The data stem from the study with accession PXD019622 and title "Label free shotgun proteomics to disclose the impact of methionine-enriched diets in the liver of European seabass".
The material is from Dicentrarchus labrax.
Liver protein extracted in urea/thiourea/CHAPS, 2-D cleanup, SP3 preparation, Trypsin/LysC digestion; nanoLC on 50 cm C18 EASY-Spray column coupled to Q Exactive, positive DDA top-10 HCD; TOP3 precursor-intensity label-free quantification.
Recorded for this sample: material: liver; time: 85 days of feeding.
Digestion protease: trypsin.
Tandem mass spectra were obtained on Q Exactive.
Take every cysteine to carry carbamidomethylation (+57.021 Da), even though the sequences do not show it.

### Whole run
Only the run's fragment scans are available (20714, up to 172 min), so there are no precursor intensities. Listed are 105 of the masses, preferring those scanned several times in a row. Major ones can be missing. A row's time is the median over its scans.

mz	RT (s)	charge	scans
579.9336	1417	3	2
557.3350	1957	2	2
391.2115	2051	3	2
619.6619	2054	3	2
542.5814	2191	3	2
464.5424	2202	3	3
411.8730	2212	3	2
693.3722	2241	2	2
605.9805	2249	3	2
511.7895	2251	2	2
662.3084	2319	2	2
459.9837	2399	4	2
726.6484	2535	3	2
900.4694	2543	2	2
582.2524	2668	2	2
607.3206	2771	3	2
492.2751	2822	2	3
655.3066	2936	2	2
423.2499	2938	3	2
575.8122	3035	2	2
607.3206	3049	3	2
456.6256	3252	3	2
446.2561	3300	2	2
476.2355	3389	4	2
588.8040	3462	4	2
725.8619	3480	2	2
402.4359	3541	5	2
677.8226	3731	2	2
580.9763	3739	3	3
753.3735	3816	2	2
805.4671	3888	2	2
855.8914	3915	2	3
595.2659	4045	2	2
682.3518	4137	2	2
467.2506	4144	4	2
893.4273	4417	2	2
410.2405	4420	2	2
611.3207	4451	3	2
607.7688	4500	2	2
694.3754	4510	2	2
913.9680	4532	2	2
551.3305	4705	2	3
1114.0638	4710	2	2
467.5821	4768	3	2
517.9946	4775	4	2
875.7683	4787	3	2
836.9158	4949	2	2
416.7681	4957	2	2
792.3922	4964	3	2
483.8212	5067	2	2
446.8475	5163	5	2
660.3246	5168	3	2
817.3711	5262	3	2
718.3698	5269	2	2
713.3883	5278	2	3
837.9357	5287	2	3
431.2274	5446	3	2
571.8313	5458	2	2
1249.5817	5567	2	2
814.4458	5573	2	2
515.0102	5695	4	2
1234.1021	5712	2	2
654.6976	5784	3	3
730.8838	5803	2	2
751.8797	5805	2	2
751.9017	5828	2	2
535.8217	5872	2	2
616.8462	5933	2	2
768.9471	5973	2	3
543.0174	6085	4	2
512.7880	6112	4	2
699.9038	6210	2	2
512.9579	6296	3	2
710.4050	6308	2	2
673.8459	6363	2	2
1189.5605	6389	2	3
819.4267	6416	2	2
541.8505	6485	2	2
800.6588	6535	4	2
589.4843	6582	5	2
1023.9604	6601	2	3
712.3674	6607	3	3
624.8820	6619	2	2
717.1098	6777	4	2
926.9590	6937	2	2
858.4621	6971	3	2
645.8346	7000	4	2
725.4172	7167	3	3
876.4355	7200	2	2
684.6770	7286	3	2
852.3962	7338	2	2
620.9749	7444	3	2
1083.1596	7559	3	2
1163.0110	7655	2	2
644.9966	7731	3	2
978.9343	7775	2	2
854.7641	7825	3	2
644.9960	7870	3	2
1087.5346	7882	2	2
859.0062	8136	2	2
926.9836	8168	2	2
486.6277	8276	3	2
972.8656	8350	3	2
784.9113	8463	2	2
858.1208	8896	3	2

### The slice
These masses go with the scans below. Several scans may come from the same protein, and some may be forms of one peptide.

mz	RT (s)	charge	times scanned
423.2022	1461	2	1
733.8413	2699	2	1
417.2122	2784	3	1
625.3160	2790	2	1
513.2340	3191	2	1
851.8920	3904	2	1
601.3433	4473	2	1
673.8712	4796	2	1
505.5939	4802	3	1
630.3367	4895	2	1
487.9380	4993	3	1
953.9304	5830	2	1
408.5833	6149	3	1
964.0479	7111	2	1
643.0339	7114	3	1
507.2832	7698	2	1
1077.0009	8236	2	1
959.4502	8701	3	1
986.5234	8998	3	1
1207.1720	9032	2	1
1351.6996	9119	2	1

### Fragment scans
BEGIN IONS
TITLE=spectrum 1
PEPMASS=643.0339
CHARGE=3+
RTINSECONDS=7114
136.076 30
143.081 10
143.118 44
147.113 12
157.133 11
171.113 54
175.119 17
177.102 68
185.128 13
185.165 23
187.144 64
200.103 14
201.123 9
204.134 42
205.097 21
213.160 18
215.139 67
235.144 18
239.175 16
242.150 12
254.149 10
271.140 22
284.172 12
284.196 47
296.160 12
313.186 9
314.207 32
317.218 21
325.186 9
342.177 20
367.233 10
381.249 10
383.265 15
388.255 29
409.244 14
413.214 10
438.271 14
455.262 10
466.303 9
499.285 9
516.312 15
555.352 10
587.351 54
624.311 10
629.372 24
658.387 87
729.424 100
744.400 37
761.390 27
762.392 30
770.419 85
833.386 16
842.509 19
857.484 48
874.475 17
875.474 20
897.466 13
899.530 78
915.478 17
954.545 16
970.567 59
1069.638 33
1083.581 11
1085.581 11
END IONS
Fragment ions: 147.113 y(1) +K, 204.134 y(2) +G, 317.218 y(3) +L, 388.255 y(4) +A, 516.312 y(5) +Q, 587.351 y(6) +A, 658.387 y(7) +A, 729.424 y(8) +A, 842.509 y(9) +L, 899.530 y(10) +G, 1069.638 y(12) +GI, 171.113 b(2) +VA, 284.196 b(3) +I, 383.265 b(4) +V, 555.352 b(6) +TA, 915.478 b(10), 1085.581 b(12) +IG, 499.285 y(5)-NH3, 466.303 b(5)-H2O, 897.466 b(10)-H2O, 143.118 a(2), 143.081 int(AA), 157.133 int(AI-CO), 185.128 int(AI), 185.165 int(IV-CO), 200.103 int(AQ), 201.123 int(VT), 213.160 int(IV), 242.150 int(GLA), 271.140 int(AAQ), 313.186 int(QAL), 342.177 int(AAAQ)
Sequence: VAIVTASTDGIGLAAAQALGK
Est. probability: 0.99
Protein: Dehydrogenase/reductase (SDR family) member 4 (A0A8C4GKD3)
Likely co-fragmented peptide: TLVLLDNLNIR (2+, m/z 642.39): 175.119 y(1), 215.139 b(2), 314.207 b(3), 629.372 y(5), 744.400 y(6), 857.484 y(7), 970.567 y(8)

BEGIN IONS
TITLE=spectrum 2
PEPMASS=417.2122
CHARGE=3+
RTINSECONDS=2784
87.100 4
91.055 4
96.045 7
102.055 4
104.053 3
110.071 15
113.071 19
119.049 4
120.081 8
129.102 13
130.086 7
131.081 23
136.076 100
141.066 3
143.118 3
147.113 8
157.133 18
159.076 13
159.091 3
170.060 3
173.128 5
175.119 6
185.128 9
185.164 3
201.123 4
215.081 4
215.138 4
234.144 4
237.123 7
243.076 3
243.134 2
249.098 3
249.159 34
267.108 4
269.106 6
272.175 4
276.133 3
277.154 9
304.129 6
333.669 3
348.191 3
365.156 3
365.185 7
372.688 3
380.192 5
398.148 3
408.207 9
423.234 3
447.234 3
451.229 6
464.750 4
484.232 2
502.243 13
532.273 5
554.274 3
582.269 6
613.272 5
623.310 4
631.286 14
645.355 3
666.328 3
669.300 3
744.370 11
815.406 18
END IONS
Fragment ions: 147.113 y(1) +K, 234.144 y(2) +S, 365.185 y(3) +M, 502.243 y(4) +H, 631.286 y(5) +E, 744.370 y(6) +L, 372.688 y(6)²⁺, 815.406 y(7) +A, 408.207 y(7)²⁺, 464.750 y(8)²⁺ +L, 159.076 b(2) +GT, 129.102 y(1)-H2O, 130.086 y(1)-NH3, 484.232 y(4)-H2O, 613.272 y(5)-H2O, 141.066 b(2)-H2O, 304.129 b(3)-H2O, 131.081 a(2), 157.133 int(LA-CO), 185.128 int(LA), 215.138 int(LE-CO), 243.134 int(LE), 249.098 int(EH-H2O), 249.159 int(YL-CO), 267.108 int(EH), 269.106 int(HM), 277.154 int(YL), 348.191 int(YLA), 380.192 int(LEH), 398.148 int(EHM), 451.229 int(ALEH), 102.055 imm E, 104.053 imm M, 110.071 imm H, 136.076 imm Y
Sequence: GTYLALEHMSK
Est. probability: 0.99
Protein: 15-hydroxyprostaglandin dehydrogenase [NAD(+)] (hpgd, A0A8P4K058)

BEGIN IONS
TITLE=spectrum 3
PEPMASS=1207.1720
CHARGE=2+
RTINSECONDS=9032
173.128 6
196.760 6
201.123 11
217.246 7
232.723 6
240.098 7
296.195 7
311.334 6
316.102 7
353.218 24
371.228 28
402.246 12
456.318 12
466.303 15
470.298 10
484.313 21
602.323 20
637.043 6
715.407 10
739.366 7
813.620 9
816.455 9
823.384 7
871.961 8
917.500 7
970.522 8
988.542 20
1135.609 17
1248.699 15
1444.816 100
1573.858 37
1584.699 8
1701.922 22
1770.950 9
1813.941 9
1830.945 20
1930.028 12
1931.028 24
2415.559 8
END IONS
Fragment ions: 402.246 y(3) +NIR, 602.323 y(5) +AE, 715.407 y(6) +I, 816.455 y(7) +T, 917.500 y(8) +T, 988.542 y(9) +A, 1135.609 y(10) +F, 1248.699 y(11) +L, 1444.816 y(13) +PV, 1573.858 y(14) +E, 1701.922 y(15) +Q, 1830.945 y(16) +E, 1930.028 y(17) +V, 201.123 b(2) +SL, 371.228 b(4) +IG, 484.313 b(5) +I, 970.522 y(9)-H2O, 1813.941 y(16)-NH3, 296.195 b(3)-H2O, 353.218 b(4)-H2O, 466.303 b(5)-H2O, 173.128 a(2), 456.318 a(5), 1931.028 y(17) iso1
Sequence: SLIGIVEQEPVLFATTIAENIR
Est. probability: 0.99
Protein: Bile salt export pump (LOC127378842, A0A8C4HBF1)

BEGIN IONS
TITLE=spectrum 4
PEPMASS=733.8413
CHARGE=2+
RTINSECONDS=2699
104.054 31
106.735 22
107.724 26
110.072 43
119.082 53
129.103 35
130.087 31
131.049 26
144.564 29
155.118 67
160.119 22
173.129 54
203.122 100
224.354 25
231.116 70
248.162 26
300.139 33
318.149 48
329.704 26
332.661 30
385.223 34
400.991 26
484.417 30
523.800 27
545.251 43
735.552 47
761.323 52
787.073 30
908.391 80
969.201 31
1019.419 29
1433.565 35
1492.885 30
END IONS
Fragment ions: 248.162 y(2) +TK, 385.223 y(3) +H, 545.251 y(4) +C, 761.323 y(6) +SE, 908.391 y(7) +F, 231.116 b(2) +VM, 318.149 b(3) +S, 129.103 y(1)-H2O, 130.087 y(1)-NH3, 1019.419 y(8)-NH3, 300.139 b(3)-H2O, 203.122 a(2), 104.054 imm M, 110.072 imm H
Sequence: VMSLQFSECHTK
Est. probability: 0.99
Protein: G3BP stress granule assembly factor 2a (g3bp2a, A0A8C4F6K2)

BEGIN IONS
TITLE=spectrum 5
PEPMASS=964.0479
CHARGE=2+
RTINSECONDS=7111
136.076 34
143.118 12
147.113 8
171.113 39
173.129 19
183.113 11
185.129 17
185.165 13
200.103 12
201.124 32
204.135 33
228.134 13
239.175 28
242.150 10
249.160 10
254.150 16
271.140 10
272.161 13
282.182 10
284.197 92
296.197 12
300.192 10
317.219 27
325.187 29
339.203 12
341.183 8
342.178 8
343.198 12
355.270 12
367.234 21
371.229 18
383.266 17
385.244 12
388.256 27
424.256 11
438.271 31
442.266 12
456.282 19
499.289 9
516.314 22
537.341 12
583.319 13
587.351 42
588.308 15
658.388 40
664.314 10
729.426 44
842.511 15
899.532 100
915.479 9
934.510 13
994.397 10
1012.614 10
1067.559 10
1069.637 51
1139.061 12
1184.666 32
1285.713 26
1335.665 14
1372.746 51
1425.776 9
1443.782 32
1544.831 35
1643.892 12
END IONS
The same neutral mass as scan 1, in a different charge state and at about the same time. The peaks in common include that scan's y(4), y(5), y(6), y(7), y(8), y(9), y(10) and y(12).
Fragment ions: 147.113 y(1) +K, 204.135 y(2) +G, 317.219 y(3) +L, 388.256 y(4) +A, 516.314 y(5) +Q, 587.351 y(6) +A, 658.388 y(7) +A, 729.426 y(8) +A, 842.511 y(9) +L, 899.532 y(10) +G, 1012.614 y(11) +I, 1069.637 y(12) +G, 1184.666 y(13) +D, 1285.713 y(14) +T, 1372.746 y(15) +S, 1443.782 y(16) +A, 1544.831 y(17) +T, 1643.892 y(18) +V, 171.113 b(2) +VA, 284.197 b(3) +I, 383.266 b(4) +V, 915.479 b(10), 300.192 y(3)-NH3, 371.229 y(4)-NH3, 499.289 y(5)-NH3, 1425.776 y(16)-H2O, 537.341 b(6)-H2O, 143.118 a(2), 355.270 a(4), 173.129 int(VT-CO), 183.113 int(VT-H2O), 185.129 int(AI), 200.103 int(AQ), 201.124 int(VT), 228.134 int(GIG), 242.150 int(GLA), 254.150 int(VTA-H2O), 271.140 int(AAQ), 272.161 int(VTA), 342.178 int(AAAQ), 385.244 int(AIVT)
Sequence: VAIVTASTDGIGLAAAQALGK
Est. probability: 0.99
Protein: Dehydrogenase/reductase (SDR family) member 4 (A0A8C4GKD3)

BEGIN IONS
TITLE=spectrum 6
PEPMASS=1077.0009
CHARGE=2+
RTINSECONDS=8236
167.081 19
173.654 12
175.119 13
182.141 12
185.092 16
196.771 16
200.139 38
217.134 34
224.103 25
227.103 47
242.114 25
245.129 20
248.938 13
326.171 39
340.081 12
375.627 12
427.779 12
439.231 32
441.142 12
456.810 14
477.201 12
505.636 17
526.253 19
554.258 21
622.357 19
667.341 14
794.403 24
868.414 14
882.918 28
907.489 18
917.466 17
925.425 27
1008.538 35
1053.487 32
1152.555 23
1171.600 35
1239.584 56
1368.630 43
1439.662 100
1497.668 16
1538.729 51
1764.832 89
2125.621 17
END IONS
Fragment ions: 175.119 y(1) +R, 439.231 y(3) +TY, 554.258 y(4) +D, 667.341 y(5) +L, 925.425 y(7) +EE, 1053.487 y(8) +Q, 1152.555 y(9) +V, 1239.584 y(10) +S, 1368.630 y(11) +E, 1439.662 y(12) +A, 1538.729 y(13) +V, 1764.832 y(15) +PE, 882.918 y(15)²⁺, 242.114 b(3) +GSP, 224.103 b(3)-H2O, 167.081 int(SP-H2O), 185.092 int(SP), 217.134 int(PF-CO), 227.103 int(PE), 245.129 int(PF), 326.171 int(PEV), 526.253 int(PEVAE)
Sequence: GSPFPEVAESVQEELDTYR
Est. probability: 0.99
Protein: Sec1 family domain-containing protein 1 (A0A8P4KNM0)

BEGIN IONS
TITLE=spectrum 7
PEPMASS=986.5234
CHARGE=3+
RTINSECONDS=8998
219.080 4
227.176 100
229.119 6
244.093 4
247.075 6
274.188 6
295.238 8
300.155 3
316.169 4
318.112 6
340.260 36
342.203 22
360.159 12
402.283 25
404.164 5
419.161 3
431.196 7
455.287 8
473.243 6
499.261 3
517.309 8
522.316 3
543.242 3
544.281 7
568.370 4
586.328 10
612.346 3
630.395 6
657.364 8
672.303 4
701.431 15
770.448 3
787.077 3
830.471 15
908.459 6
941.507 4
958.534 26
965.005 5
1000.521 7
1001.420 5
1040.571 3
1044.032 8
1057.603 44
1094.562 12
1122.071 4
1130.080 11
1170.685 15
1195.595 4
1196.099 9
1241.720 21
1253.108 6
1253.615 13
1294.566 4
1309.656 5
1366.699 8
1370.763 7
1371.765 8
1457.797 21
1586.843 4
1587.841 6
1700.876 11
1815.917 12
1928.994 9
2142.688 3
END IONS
Fragment ions: 274.188 y(2) +VR, 402.283 y(3) +K, 517.309 y(4) +D, 630.395 y(5) +L, 701.431 y(6) +A, 830.471 y(7) +E, 1057.603 y(9) +VQ, 1170.685 y(10) +I, 1241.720 y(11) +A, 1370.763 y(12) +E, 1457.797 y(13) +S, 1586.843 y(14) +E, 1700.876 y(15) +N, 1815.917 y(16) +D, 908.459 y(16)²⁺, 1928.994 y(17) +L, 965.005 y(17)²⁺, 1000.521 y(18)²⁺ +A, 1044.032 y(19)²⁺ +S, 1094.562 y(20)²⁺ +T, 1130.080 y(21)²⁺ +A, 1195.595 y(22)²⁺ +M, 1253.108 y(23)²⁺ +D, 1309.656 y(24)²⁺ +L, 227.176 b(2) +IL, 340.260 b(3) +L, 568.370 b(5) +LD, 770.448 b(7) +MA, 958.534 b(9) +TS, 941.507 y(8)-NH3, 1040.571 y(9)-NH3, 219.080 int(DM-CO), 229.119 int(LD), 244.093 int(NE), 247.075 int(DM), 300.155 int(ALD), 318.112 int(DMA), 342.203 int(LLD), 360.159 int(LDM), 419.161 int(DMAT), 431.196 int(LDMA), 455.287 int(LLLD), 473.243 int(LLDM), 1196.099 y(22)²⁺ iso1, 1253.615 y(23)²⁺ iso1, 1371.765 y(12) iso1, 1587.841 y(14) iso1
Sequence: ILLLDMATSALDNESEAIVQEALDKVR
Est. probability: 0.99
Protein: Bile salt export pump (LOC127378842, A0A8C4HBF1)

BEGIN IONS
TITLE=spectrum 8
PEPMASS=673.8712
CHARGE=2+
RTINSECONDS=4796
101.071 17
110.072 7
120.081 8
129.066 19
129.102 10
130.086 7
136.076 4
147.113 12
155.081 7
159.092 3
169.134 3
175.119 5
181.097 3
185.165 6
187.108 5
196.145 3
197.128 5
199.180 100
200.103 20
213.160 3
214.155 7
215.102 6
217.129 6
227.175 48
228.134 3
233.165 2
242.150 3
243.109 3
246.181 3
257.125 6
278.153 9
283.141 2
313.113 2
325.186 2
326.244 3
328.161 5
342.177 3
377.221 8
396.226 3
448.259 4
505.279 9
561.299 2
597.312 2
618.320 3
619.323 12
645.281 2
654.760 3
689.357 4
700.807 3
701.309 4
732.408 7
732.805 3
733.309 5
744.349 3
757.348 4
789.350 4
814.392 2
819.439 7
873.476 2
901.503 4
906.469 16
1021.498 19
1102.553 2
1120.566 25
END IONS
Fragment ions: 147.113 y(1) +K, 278.153 y(2) +M, 377.221 y(3) +V, 448.259 y(4) +A, 505.279 y(5) +G, 619.323 y(6) +N, 732.408 y(7) +L, 819.439 y(8) +S, 906.469 y(9) +S, 1021.498 y(10) +D, 1120.566 y(11) +V, 227.175 b(2) +LI, 326.244 b(3) +V, 129.102 y(1)-H2O, 130.086 y(1)-NH3, 1102.553 y(11)-H2O, 199.180 a(2), 101.071 int(GA-CO), 129.066 int(GA), 185.165 int(IV-CO), 187.108 int(VD-CO), 213.160 int(IV), 215.102 int(VD), 228.134 int(LN), 243.109 int(NGA), 342.177 int(NGAV)
Sequence: LIVDSSLNGAVMK
Est. probability: 0.99
Protein: 15-hydroxyprostaglandin dehydrogenase [NAD(+)] (hpgd, A0A8P4K058)

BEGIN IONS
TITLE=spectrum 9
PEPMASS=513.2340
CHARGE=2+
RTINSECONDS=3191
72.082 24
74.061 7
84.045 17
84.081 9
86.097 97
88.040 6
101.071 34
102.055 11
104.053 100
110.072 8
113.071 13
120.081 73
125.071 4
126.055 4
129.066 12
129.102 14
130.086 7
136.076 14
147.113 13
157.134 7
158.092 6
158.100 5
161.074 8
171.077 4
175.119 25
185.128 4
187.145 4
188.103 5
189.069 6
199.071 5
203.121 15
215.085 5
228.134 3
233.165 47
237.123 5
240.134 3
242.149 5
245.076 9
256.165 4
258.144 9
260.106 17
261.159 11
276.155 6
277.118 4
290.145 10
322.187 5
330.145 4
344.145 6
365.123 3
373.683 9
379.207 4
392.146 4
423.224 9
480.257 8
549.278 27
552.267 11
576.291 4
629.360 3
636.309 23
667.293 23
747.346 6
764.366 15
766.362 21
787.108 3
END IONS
Fragment ions: 147.113 y(1) +K, 276.155 y(2) +E, 423.224 y(3) +F, 552.267 y(4) +E, 667.293 y(5) +D, 766.362 y(6) +V, 129.066 b(2) +AG, 260.106 b(3) +M, 129.102 y(1)-H2O, 130.086 y(1)-NH3, 258.144 y(2)-H2O, 101.071 a(2), 161.074 int(GM-CO), 189.069 int(GM), 245.076 int(DE), 277.118 int(EF), 344.145 int(VDE), 392.146 int(DEF), 72.082 imm V, 84.045 imm E-H2O, 84.081 imm K-NH3, 88.040 imm D, 102.055 imm E, 104.053 imm M, 120.081 imm F
Sequence: AGMVDEFEK
Est. probability: 0.99
Protein: ATP synthase subunit d, mitochondrial (atp5pd, A0A8P4KGJ6)

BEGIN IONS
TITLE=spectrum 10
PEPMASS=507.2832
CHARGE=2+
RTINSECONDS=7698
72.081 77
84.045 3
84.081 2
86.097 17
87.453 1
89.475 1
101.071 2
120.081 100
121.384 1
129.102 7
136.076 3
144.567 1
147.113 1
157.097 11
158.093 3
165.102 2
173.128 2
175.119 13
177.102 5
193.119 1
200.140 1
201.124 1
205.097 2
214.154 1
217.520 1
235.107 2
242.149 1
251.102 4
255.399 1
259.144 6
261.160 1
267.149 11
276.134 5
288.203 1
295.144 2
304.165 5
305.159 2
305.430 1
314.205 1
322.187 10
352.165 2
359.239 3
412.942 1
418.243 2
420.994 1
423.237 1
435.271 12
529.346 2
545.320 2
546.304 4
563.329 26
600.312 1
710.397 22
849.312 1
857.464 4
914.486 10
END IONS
Fragment ions: 175.119 y(1) +R, 322.187 y(2) +F, 435.271 y(3) +L, 563.329 y(4) +Q, 710.397 y(5) +F, 857.464 y(6) +F, 914.486 y(7) +G, 157.097 b(2) +VG, 304.165 b(3) +F, 158.093 y(1)-NH3, 305.159 y(2)-NH3, 418.243 y(3)-NH3, 545.320 y(4)-H2O, 546.304 y(4)-NH3, 129.102 a(2), 177.102 int(GF-CO), 205.097 int(GF), 214.154 int(QL-CO), 242.149 int(QL), 261.160 int(LF), 267.149 int(FF-CO), 276.134 int(FQ), 295.144 int(FF), 352.165 int(GFF), 72.081 imm V, 84.045 imm Q-NH3, 86.097 imm L/I, 101.071 imm Q, 120.081 imm F
Sequence: VGFFQLFR
Est. probability: 0.99
Protein: Bile salt export pump (LOC127378842, A0A8C4HBF1)

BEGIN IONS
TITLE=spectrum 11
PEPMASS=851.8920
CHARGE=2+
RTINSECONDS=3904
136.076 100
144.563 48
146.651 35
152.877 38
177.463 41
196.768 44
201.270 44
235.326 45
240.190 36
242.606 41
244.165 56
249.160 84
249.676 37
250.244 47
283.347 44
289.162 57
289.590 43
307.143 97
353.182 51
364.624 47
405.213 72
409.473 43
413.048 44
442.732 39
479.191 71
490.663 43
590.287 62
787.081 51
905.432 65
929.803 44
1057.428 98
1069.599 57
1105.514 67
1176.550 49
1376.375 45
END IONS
Fragment ions: 307.143 y(2) +CK, 479.191 y(4) +GD, 1057.428 y(9), 405.213 b(3) +YIQ, 249.160 a(2), 136.076 imm Y
Sequence: YIQQLAQEYSGDCK
Est. probability: 0.90
Protein: UBR-type domain-containing protein (ubr4, A0A8P4GFQ3)

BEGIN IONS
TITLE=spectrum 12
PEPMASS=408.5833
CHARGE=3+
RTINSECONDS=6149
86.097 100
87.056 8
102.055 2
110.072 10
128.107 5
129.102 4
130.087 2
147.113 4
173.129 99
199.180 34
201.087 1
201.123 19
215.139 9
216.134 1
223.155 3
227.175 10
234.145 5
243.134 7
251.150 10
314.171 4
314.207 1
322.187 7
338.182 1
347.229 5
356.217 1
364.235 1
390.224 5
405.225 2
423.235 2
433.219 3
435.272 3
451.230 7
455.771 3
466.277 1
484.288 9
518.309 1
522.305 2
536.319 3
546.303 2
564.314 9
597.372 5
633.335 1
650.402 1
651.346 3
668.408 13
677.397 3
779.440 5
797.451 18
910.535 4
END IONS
Fragment ions: 147.113 y(1) +K, 234.145 y(2) +S, 347.229 y(3) +L, 484.288 y(4) +H, 597.372 y(5) +L, 668.408 y(6) +A, 797.451 y(7) +E, 910.535 y(8) +L, 455.771 y(8)²⁺, 201.123 b(2) +SL, 314.207 b(3) +L, 129.102 y(1)-H2O, 130.087 y(1)-NH3, 216.134 y(2)-H2O, 466.277 y(4)-H2O, 650.402 y(6)-H2O, 779.440 y(7)-H2O, 390.224 y(7)-H2O²⁺, 173.129 a(2), 199.180 int(LL-CO), 201.087 int(EA), 215.139 int(LE-CO), 223.155 int(LH-CO), 227.175 int(LL), 243.134 int(LE), 251.150 int(LH), 314.171 int(LEA), 322.187 int(ALH), 338.182 int(HLS), 356.217 int(LLE), 364.235 int(LHL), 435.272 int(ALHL), 451.230 int(EALH), 86.097 imm L/I, 102.055 imm E, 110.072 imm H
Sequence: SLLLEALHLSK
Est. probability: 0.99
Protein: Proline dehydrogenase (PRODH2, E6ZH40)

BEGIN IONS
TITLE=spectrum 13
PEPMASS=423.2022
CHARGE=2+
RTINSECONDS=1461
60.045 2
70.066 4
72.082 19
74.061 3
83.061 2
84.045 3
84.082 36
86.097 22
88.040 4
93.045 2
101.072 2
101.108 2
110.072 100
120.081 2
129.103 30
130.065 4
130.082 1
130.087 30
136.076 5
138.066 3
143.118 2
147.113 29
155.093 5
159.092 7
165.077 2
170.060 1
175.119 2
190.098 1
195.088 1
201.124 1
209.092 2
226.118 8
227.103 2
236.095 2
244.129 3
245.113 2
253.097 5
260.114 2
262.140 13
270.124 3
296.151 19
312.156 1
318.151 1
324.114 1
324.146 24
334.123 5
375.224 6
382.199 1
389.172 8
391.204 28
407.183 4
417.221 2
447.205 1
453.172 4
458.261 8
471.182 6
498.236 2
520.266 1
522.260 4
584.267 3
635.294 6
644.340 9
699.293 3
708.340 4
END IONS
Fragment ions: 147.113 y(1) +K, 262.140 y(2) +D, 244.129 b(2) +KD, 584.267 b(5) +EPN, 699.293 b(6) +D, 129.103 y(1)-H2O, 130.087 y(1)-NH3, 245.113 y(2)-NH3, 226.118 b(2)-H2O, 227.103 b(2)-NH3, 101.108 a(1), 70.066 imm P, 84.045 imm E-H2O, 84.082 imm K-NH3, 88.040 imm D
Sequence: KDEPNDK
Est. probability: 0.90
Protein: E3 ubiquitin-protein ligase HERC2 (herc2, A0A8C4H474)

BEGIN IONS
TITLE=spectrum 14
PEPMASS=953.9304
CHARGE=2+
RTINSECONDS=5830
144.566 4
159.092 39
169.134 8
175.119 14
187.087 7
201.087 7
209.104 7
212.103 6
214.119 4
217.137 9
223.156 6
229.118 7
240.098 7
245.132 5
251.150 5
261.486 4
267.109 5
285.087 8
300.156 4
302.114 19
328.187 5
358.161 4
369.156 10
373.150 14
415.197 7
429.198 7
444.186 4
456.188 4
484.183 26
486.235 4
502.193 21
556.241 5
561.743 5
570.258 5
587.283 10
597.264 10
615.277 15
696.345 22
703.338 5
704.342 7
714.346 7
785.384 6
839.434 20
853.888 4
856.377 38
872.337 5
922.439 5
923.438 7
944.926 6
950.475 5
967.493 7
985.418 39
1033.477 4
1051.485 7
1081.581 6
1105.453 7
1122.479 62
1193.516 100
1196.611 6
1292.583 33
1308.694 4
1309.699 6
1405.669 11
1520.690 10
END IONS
Fragment ions: 175.119 y(1) +R, 696.345 y(5), 856.377 y(6) +C, 985.418 y(7) +E, 1122.479 y(8) +H, 561.743 y(8)²⁺, 1193.516 y(9) +A, 597.264 y(9)²⁺, 1292.583 y(10) +V, 1405.669 y(11) +L, 703.338 y(11)²⁺, 1520.690 y(12) +D, 853.888 y(13)²⁺ +W, 201.087 b(2) +EA, 502.193 b(4) +WD, 615.277 b(5) +L, 714.346 b(6) +V, 785.384 b(7) +A, 922.439 b(8) +H, 1051.485 b(9) +E, 1105.453 y(8)-NH3, 369.156 b(3)-H2O, 484.183 b(4)-H2O, 1033.477 b(9)-H2O, 587.283 a(5), 944.926 precursor-H2O²⁺, 209.104 int(AH), 212.103 int(PN), 229.118 int(DL), 267.109 int(HE), 302.114 int(WD), 328.187 int(DLV), 373.150 int(AWD), 415.197 int(WDL), 486.235 int(AWDL), 159.092 imm W
Sequence: EAWDLVAHECPNYFR
Est. probability: 0.99
Protein: Aldo-keto reductase family 7, member A3 (aflatoxin aldehyde reductase) (akr7a3, A0A8P4GHN6)

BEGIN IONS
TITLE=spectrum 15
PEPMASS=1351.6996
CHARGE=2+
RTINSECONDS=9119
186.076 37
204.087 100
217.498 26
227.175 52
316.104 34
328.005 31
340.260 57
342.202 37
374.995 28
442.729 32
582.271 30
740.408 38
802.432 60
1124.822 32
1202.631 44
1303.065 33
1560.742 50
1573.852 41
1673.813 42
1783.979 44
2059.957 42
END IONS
Compared with scan 7, the neutral mass is about 255.16 Da lighter. The peaks in common include scan 7's b(2) and b(3). Shifted by that mass: scan 7's y(9) to 802.432 (y(7) here), y(13) to 1202.631 (y(11) here), y(16) to 1560.742 (y(14) here), y(17) to 1673.813 (y(15) here).
Fragment ions: 802.432 y(7), 1202.631 y(11), 1560.742 y(14) +DNE, 1673.813 y(15) +L, 227.175 b(2) +IL, 340.260 b(3) +L, 342.202 int(LLD)
Sequence: ILLLDMATSALDNESEAIVQEALDK
Est. probability: 0.90
Protein: Bile salt export pump (LOC127378842, A0A8C4HBF1)

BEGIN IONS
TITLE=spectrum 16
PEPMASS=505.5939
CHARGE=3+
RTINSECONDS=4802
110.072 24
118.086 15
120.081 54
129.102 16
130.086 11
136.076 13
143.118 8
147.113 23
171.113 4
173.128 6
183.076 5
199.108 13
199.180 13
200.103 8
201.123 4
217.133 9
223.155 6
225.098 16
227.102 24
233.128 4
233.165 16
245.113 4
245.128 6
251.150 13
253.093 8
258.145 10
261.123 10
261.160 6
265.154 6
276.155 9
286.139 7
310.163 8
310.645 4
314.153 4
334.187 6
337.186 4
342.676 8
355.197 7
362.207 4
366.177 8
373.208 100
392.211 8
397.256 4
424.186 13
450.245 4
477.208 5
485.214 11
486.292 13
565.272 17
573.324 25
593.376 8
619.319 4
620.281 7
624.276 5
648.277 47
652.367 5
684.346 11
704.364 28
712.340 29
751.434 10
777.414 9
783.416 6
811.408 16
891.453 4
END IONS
Fragment ions: 147.113 y(1) +K, 276.155 y(2) +E, 373.208 y(3) +P, 486.292 y(4) +L, 573.324 y(5) +S, 704.364 y(6) +M, 200.103 b(2) +AQ, 450.245 b(4) +LH, 565.272 b(5) +D, 712.340 b(6) +F, 811.408 b(7) +V, 129.102 y(1)-H2O, 130.086 y(1)-NH3, 258.145 y(2)-H2O, 355.197 y(3)-H2O, 183.076 b(2)-NH3, 684.346 a(6), 783.416 a(7), 173.128 int(SL-CO), 199.108 int(PE-CO), 201.123 int(SL), 223.155 int(LH-CO), 225.098 int(HD-CO), 227.102 int(PE), 251.150 int(LH), 253.093 int(HD), 366.177 int(LHD), 110.072 imm H, 120.081 imm F
Sequence: AQLHDFVMSLPEK
Est. probability: 0.99
Protein: Bile salt export pump (LOC127378842, A0A8C4HBF1)

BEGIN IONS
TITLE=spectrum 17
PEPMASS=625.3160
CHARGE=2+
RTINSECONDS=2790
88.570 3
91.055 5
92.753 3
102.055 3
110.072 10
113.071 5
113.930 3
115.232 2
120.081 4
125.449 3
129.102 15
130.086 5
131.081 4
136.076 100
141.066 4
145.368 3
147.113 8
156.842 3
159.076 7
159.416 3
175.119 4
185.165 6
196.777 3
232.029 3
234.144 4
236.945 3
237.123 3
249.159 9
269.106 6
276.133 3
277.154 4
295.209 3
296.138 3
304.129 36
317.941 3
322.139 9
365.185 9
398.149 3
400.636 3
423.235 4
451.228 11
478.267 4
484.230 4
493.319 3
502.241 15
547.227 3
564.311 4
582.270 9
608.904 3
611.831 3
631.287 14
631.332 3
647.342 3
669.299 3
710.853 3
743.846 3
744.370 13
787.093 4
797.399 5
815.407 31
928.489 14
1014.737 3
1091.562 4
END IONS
Same neutral mass as scan 2, in a different charge state and at about the same time. Recurring here: that scan's b(2), y(1), y(2), y(3), y(4), y(5), y(6) and y(7).
Fragment ions: 147.113 y(1) +K, 234.144 y(2) +S, 365.185 y(3) +M, 502.241 y(4) +H, 631.287 y(5) +E, 744.370 y(6) +L, 815.407 y(7) +A, 928.489 y(8) +L, 1091.562 y(9) +Y, 159.076 b(2) +GT, 322.139 b(3) +Y, 129.102 y(1)-H2O, 130.086 y(1)-NH3, 484.230 y(4)-H2O, 797.399 y(7)-H2O, 141.066 b(2)-H2O, 304.129 b(3)-H2O, 131.081 a(2), 249.159 int(YL-CO), 269.106 int(HM), 277.154 int(YL), 398.149 int(EHM), 451.228 int(ALEH), 102.055 imm E, 110.072 imm H, 136.076 imm Y
Sequence: GTYLALEHMSK
Est. probability: 0.99
Protein: 15-hydroxyprostaglandin dehydrogenase [NAD(+)] (hpgd, A0A8P4K058)

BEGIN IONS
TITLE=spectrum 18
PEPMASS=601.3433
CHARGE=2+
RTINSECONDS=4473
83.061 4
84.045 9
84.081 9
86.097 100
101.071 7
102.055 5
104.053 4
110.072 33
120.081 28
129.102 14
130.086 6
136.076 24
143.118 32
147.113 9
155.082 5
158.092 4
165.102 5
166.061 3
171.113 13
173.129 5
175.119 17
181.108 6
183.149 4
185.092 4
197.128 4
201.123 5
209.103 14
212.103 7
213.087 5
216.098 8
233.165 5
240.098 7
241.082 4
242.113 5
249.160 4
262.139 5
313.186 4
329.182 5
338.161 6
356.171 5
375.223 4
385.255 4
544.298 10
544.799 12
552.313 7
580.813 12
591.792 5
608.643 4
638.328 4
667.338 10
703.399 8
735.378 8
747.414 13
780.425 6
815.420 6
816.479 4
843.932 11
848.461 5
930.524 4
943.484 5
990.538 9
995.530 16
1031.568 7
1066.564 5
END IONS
Fragment ions: 147.113 y(1) +K, 262.139 y(2) +D, 375.223 y(3) +L, 703.399 y(6) +NTL, 816.479 y(7) +I, 930.524 y(8) +N, 1031.568 y(9) +T, 171.113 b(2) +AV, 129.102 y(1)-H2O, 130.086 y(1)-NH3, 143.118 a(2), 329.182 int(TNI), 84.081 imm K-NH3, 86.097 imm L/I
Sequence: AVTNINTLLDK
Est. probability: 0.99
Protein: UBR-type domain-containing protein (ubr4, A0A8P4GFQ3)

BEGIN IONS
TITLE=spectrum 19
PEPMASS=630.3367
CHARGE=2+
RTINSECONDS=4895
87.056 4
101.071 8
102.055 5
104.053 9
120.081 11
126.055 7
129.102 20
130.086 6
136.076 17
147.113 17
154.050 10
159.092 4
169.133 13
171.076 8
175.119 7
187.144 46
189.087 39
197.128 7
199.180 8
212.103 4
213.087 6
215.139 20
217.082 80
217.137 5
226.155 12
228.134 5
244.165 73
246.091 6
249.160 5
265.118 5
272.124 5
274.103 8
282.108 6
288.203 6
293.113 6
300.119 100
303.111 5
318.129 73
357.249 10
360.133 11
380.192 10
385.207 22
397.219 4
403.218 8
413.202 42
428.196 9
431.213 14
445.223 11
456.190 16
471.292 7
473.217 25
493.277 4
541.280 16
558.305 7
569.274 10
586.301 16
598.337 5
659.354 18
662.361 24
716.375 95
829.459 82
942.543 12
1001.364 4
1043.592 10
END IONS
Fragment ions: 147.113 y(1) +K, 244.165 y(2) +P, 357.249 y(3) +L, 471.292 y(4) +N, 659.354 y(6) +GM, 716.375 y(7) +G, 829.459 y(8) +I, 942.543 y(9) +I, 1043.592 y(10) +T, 217.082 b(2) +SE, 318.129 b(3) +T, 431.213 b(4) +I, 129.102 y(1)-H2O, 130.086 y(1)-NH3, 226.155 y(2)-H2O, 300.119 b(3)-H2O, 413.202 b(4)-H2O, 189.087 a(2), 403.218 a(4), 187.144 int(TI-CO), 197.128 int(TI-H2O), 215.139 int(TI), 228.134 int(NL), 246.091 int(MN), 303.111 int(GMN), 360.133 int(GGMN), 87.056 imm N, 102.055 imm E, 104.053 imm M
Sequence: SETIIGGMNLPK
Est. probability: 0.99
Protein: Aldo-keto reductase family 7, member A3 (aflatoxin aldehyde reductase) (akr7a3, A0A8P4GHN6)

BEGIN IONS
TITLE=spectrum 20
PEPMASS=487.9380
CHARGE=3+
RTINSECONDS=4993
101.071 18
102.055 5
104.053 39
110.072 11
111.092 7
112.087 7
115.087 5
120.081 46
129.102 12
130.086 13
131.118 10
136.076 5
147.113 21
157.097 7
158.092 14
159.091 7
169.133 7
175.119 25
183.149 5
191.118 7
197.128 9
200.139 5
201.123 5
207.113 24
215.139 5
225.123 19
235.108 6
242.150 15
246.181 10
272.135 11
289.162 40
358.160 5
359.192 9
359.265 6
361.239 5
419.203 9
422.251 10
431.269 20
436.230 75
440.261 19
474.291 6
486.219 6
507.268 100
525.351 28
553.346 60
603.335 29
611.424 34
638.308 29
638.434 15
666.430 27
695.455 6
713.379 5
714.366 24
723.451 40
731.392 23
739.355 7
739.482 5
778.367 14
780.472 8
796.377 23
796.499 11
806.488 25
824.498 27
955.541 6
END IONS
Fragment ions: 175.119 y(1) +R, 289.162 y(3) +GG, 436.230 y(4) +F, 507.268 y(5) +A, 638.308 y(6) +M, 739.355 y(7) +T, 796.377 y(8) +G, 440.261 b(4), 553.346 b(5) +L, 666.430 b(6) +L, 723.451 b(7) +G, 824.498 b(8) +T, 955.541 b(9) +M, 158.092 y(1)-NH3, 272.135 y(3)-NH3, 419.203 y(4)-NH3, 778.367 y(8)-H2O, 422.251 b(4)-H2O, 806.488 b(8)-H2O, 525.351 a(5), 638.434 a(6), 695.455 a(7), 796.499 a(8), 169.133 int(PV-CO), 197.128 int(PV), 201.123 int(SL), 104.053 imm M, 112.087 imm R-NH3, 120.081 imm F
Sequence: RPVSLLGTMAFGGR
Est. probability: 0.99
Protein: Aldo-keto reductase family 7, member A3 (aflatoxin aldehyde reductase) (akr7a3, A0A8P4GHN6)

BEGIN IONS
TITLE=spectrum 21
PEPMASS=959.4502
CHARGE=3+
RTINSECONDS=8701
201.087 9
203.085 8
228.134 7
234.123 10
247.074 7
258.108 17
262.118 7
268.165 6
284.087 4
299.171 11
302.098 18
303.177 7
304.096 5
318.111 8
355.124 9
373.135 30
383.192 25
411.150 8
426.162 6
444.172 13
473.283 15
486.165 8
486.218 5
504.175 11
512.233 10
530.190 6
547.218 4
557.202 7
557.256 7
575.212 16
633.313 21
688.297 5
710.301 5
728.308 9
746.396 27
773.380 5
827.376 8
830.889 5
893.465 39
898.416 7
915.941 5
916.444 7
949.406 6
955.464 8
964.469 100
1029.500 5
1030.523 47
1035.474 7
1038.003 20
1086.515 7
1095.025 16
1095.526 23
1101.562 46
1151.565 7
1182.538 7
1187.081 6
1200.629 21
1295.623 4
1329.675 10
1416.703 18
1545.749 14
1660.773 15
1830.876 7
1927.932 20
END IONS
Fragment ions: 303.177 y(2) +QR, 473.283 y(4) +GL, 633.313 y(5) +C, 746.396 y(6) +L, 893.465 y(7) +F, 1030.523 y(8) +H, 1101.562 y(9) +A, 1200.629 y(10) +V, 1329.675 y(11) +E, 1416.703 y(12) +S, 1545.749 y(13) +E, 773.380 y(13)²⁺, 1660.773 y(14) +D, 830.889 y(14)²⁺, 1830.876 y(16) +GL, 915.941 y(16)²⁺, 1927.932 y(17) +P, 964.469 y(17)²⁺, 1038.003 y(18)²⁺ +F, 1095.025 y(19)²⁺ +N, 1151.565 y(20)²⁺ +I, 1187.081 y(21)²⁺ +A, 203.085 b(2) +AM, 318.111 b(3) +D, 504.175 b(5) +GE, 575.212 b(6) +A, 688.297 b(7) +I, 949.406 b(9) +NF, 955.464 y(17)-H2O²⁺, 1086.515 y(19)-NH3²⁺, 486.165 b(5)-H2O, 557.202 b(6)-H2O, 547.218 a(6), 201.087 int(EA), 228.134 int(IN), 234.123 int(NF-CO), 247.074 int(MD), 258.108 int(GEA), 262.118 int(NF), 268.165 int(PGL), 284.087 int(DGE-H2O), 299.171 int(AIN), 302.098 int(DGE), 304.096 int(MDG), 373.135 int(DGEA), 383.192 int(PGLD), 512.233 int(PGLDE), 916.444 y(16)²⁺ iso1, 1095.526 y(19)²⁺ iso1
Sequence: AMDGEAINFPGLDESEVAHFLCGLQR
Est. probability: 0.99
Protein: Proline dehydrogenase (PRODH2, E6ZH40)

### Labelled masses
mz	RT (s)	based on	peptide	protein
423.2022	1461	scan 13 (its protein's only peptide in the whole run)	KDEPNDK	herc2 (rests on one peptide)
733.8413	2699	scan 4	VMSLQFSECHTK	g3bp2a
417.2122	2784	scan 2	GTYLALEHMSK	hpgd
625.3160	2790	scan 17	GTYLALEHMSK	hpgd
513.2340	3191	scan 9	AGMVDEFEK	atp5pd
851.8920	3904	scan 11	YIQQLAQEYSGDCK	ubr4
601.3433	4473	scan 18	AVTNINTLLDK	ubr4
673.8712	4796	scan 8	LIVDSSLNGAVMK	hpgd
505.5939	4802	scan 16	AQLHDFVMSLPEK	Bile salt export pump (A0A8C4HBF1)
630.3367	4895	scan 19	SETIIGGMNLPK	akr7a3
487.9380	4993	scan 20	RPVSLLGTMAFGGR	akr7a3
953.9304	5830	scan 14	EAWDLVAHECPNYFR	akr7a3
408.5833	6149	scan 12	SLLLEALHLSK	PRODH2
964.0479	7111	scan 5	VAIVTASTDGIGLAAAQALGK	Dehydrogenase/reductase (SDR family) member 4 (A0A8C4GKD3)
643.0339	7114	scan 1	VAIVTASTDGIGLAAAQALGK	Dehydrogenase/reductase (SDR family) member 4 (A0A8C4GKD3)
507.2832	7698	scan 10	VGFFQLFR	Bile salt export pump (A0A8C4HBF1)
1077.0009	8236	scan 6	GSPFPEVAESVQEELDTYR	Sec1 family domain-containing protein 1 (A0A8P4KNM0)
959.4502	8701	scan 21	AMDGEAINFPGLDESEVAHFLCGLQR	PRODH2
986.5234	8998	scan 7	ILLLDMATSALDNESEAIVQEALDKVR	Bile salt export pump (A0A8C4HBF1)
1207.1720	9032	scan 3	SLIGIVEQEPVLFATTIAENIR	Bile salt export pump (A0A8C4HBF1)
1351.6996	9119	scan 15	ILLLDMATSALDNESEAIVQEALDK	Bile salt export pump (A0A8C4HBF1)

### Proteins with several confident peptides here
- Scans 2, 8 and 17: 2 peptides of 15-hydroxyprostaglandin dehydrogenase [NAD(+)] (hpgd, A0A8P4K058). These scans cover residues 114-124 and 232-244 of its 261 residues.
- Scans 3, 7, 10, 15 and 16: 5 peptides of Bile salt export pump (LOC127378842, A0A8C4HBF1). These scans cover residues 55-62, 529-550, 612-638 and 1238-1250 of its 1364 residues.
- Scans 11 and 18: 2 peptides of UBR-type domain-containing protein (ubr4, A0A8P4GFQ3). These scans cover residues 3768-3778 and 3824-3837 of its 5216 residues.
- Scans 12 and 21: 2 peptides of Proline dehydrogenase (PRODH2, E6ZH40). These scans cover residues 203-228 and 286-296 of its 462 residues.
- Scans 14, 19 and 20: 3 peptides of Aldo-keto reductase family 7, member A3 (aflatoxin aldehyde reductase) (akr7a3, A0A8P4GHN6). These scans cover residues 41-54, 86-97 and 344-358 of its 358 residues.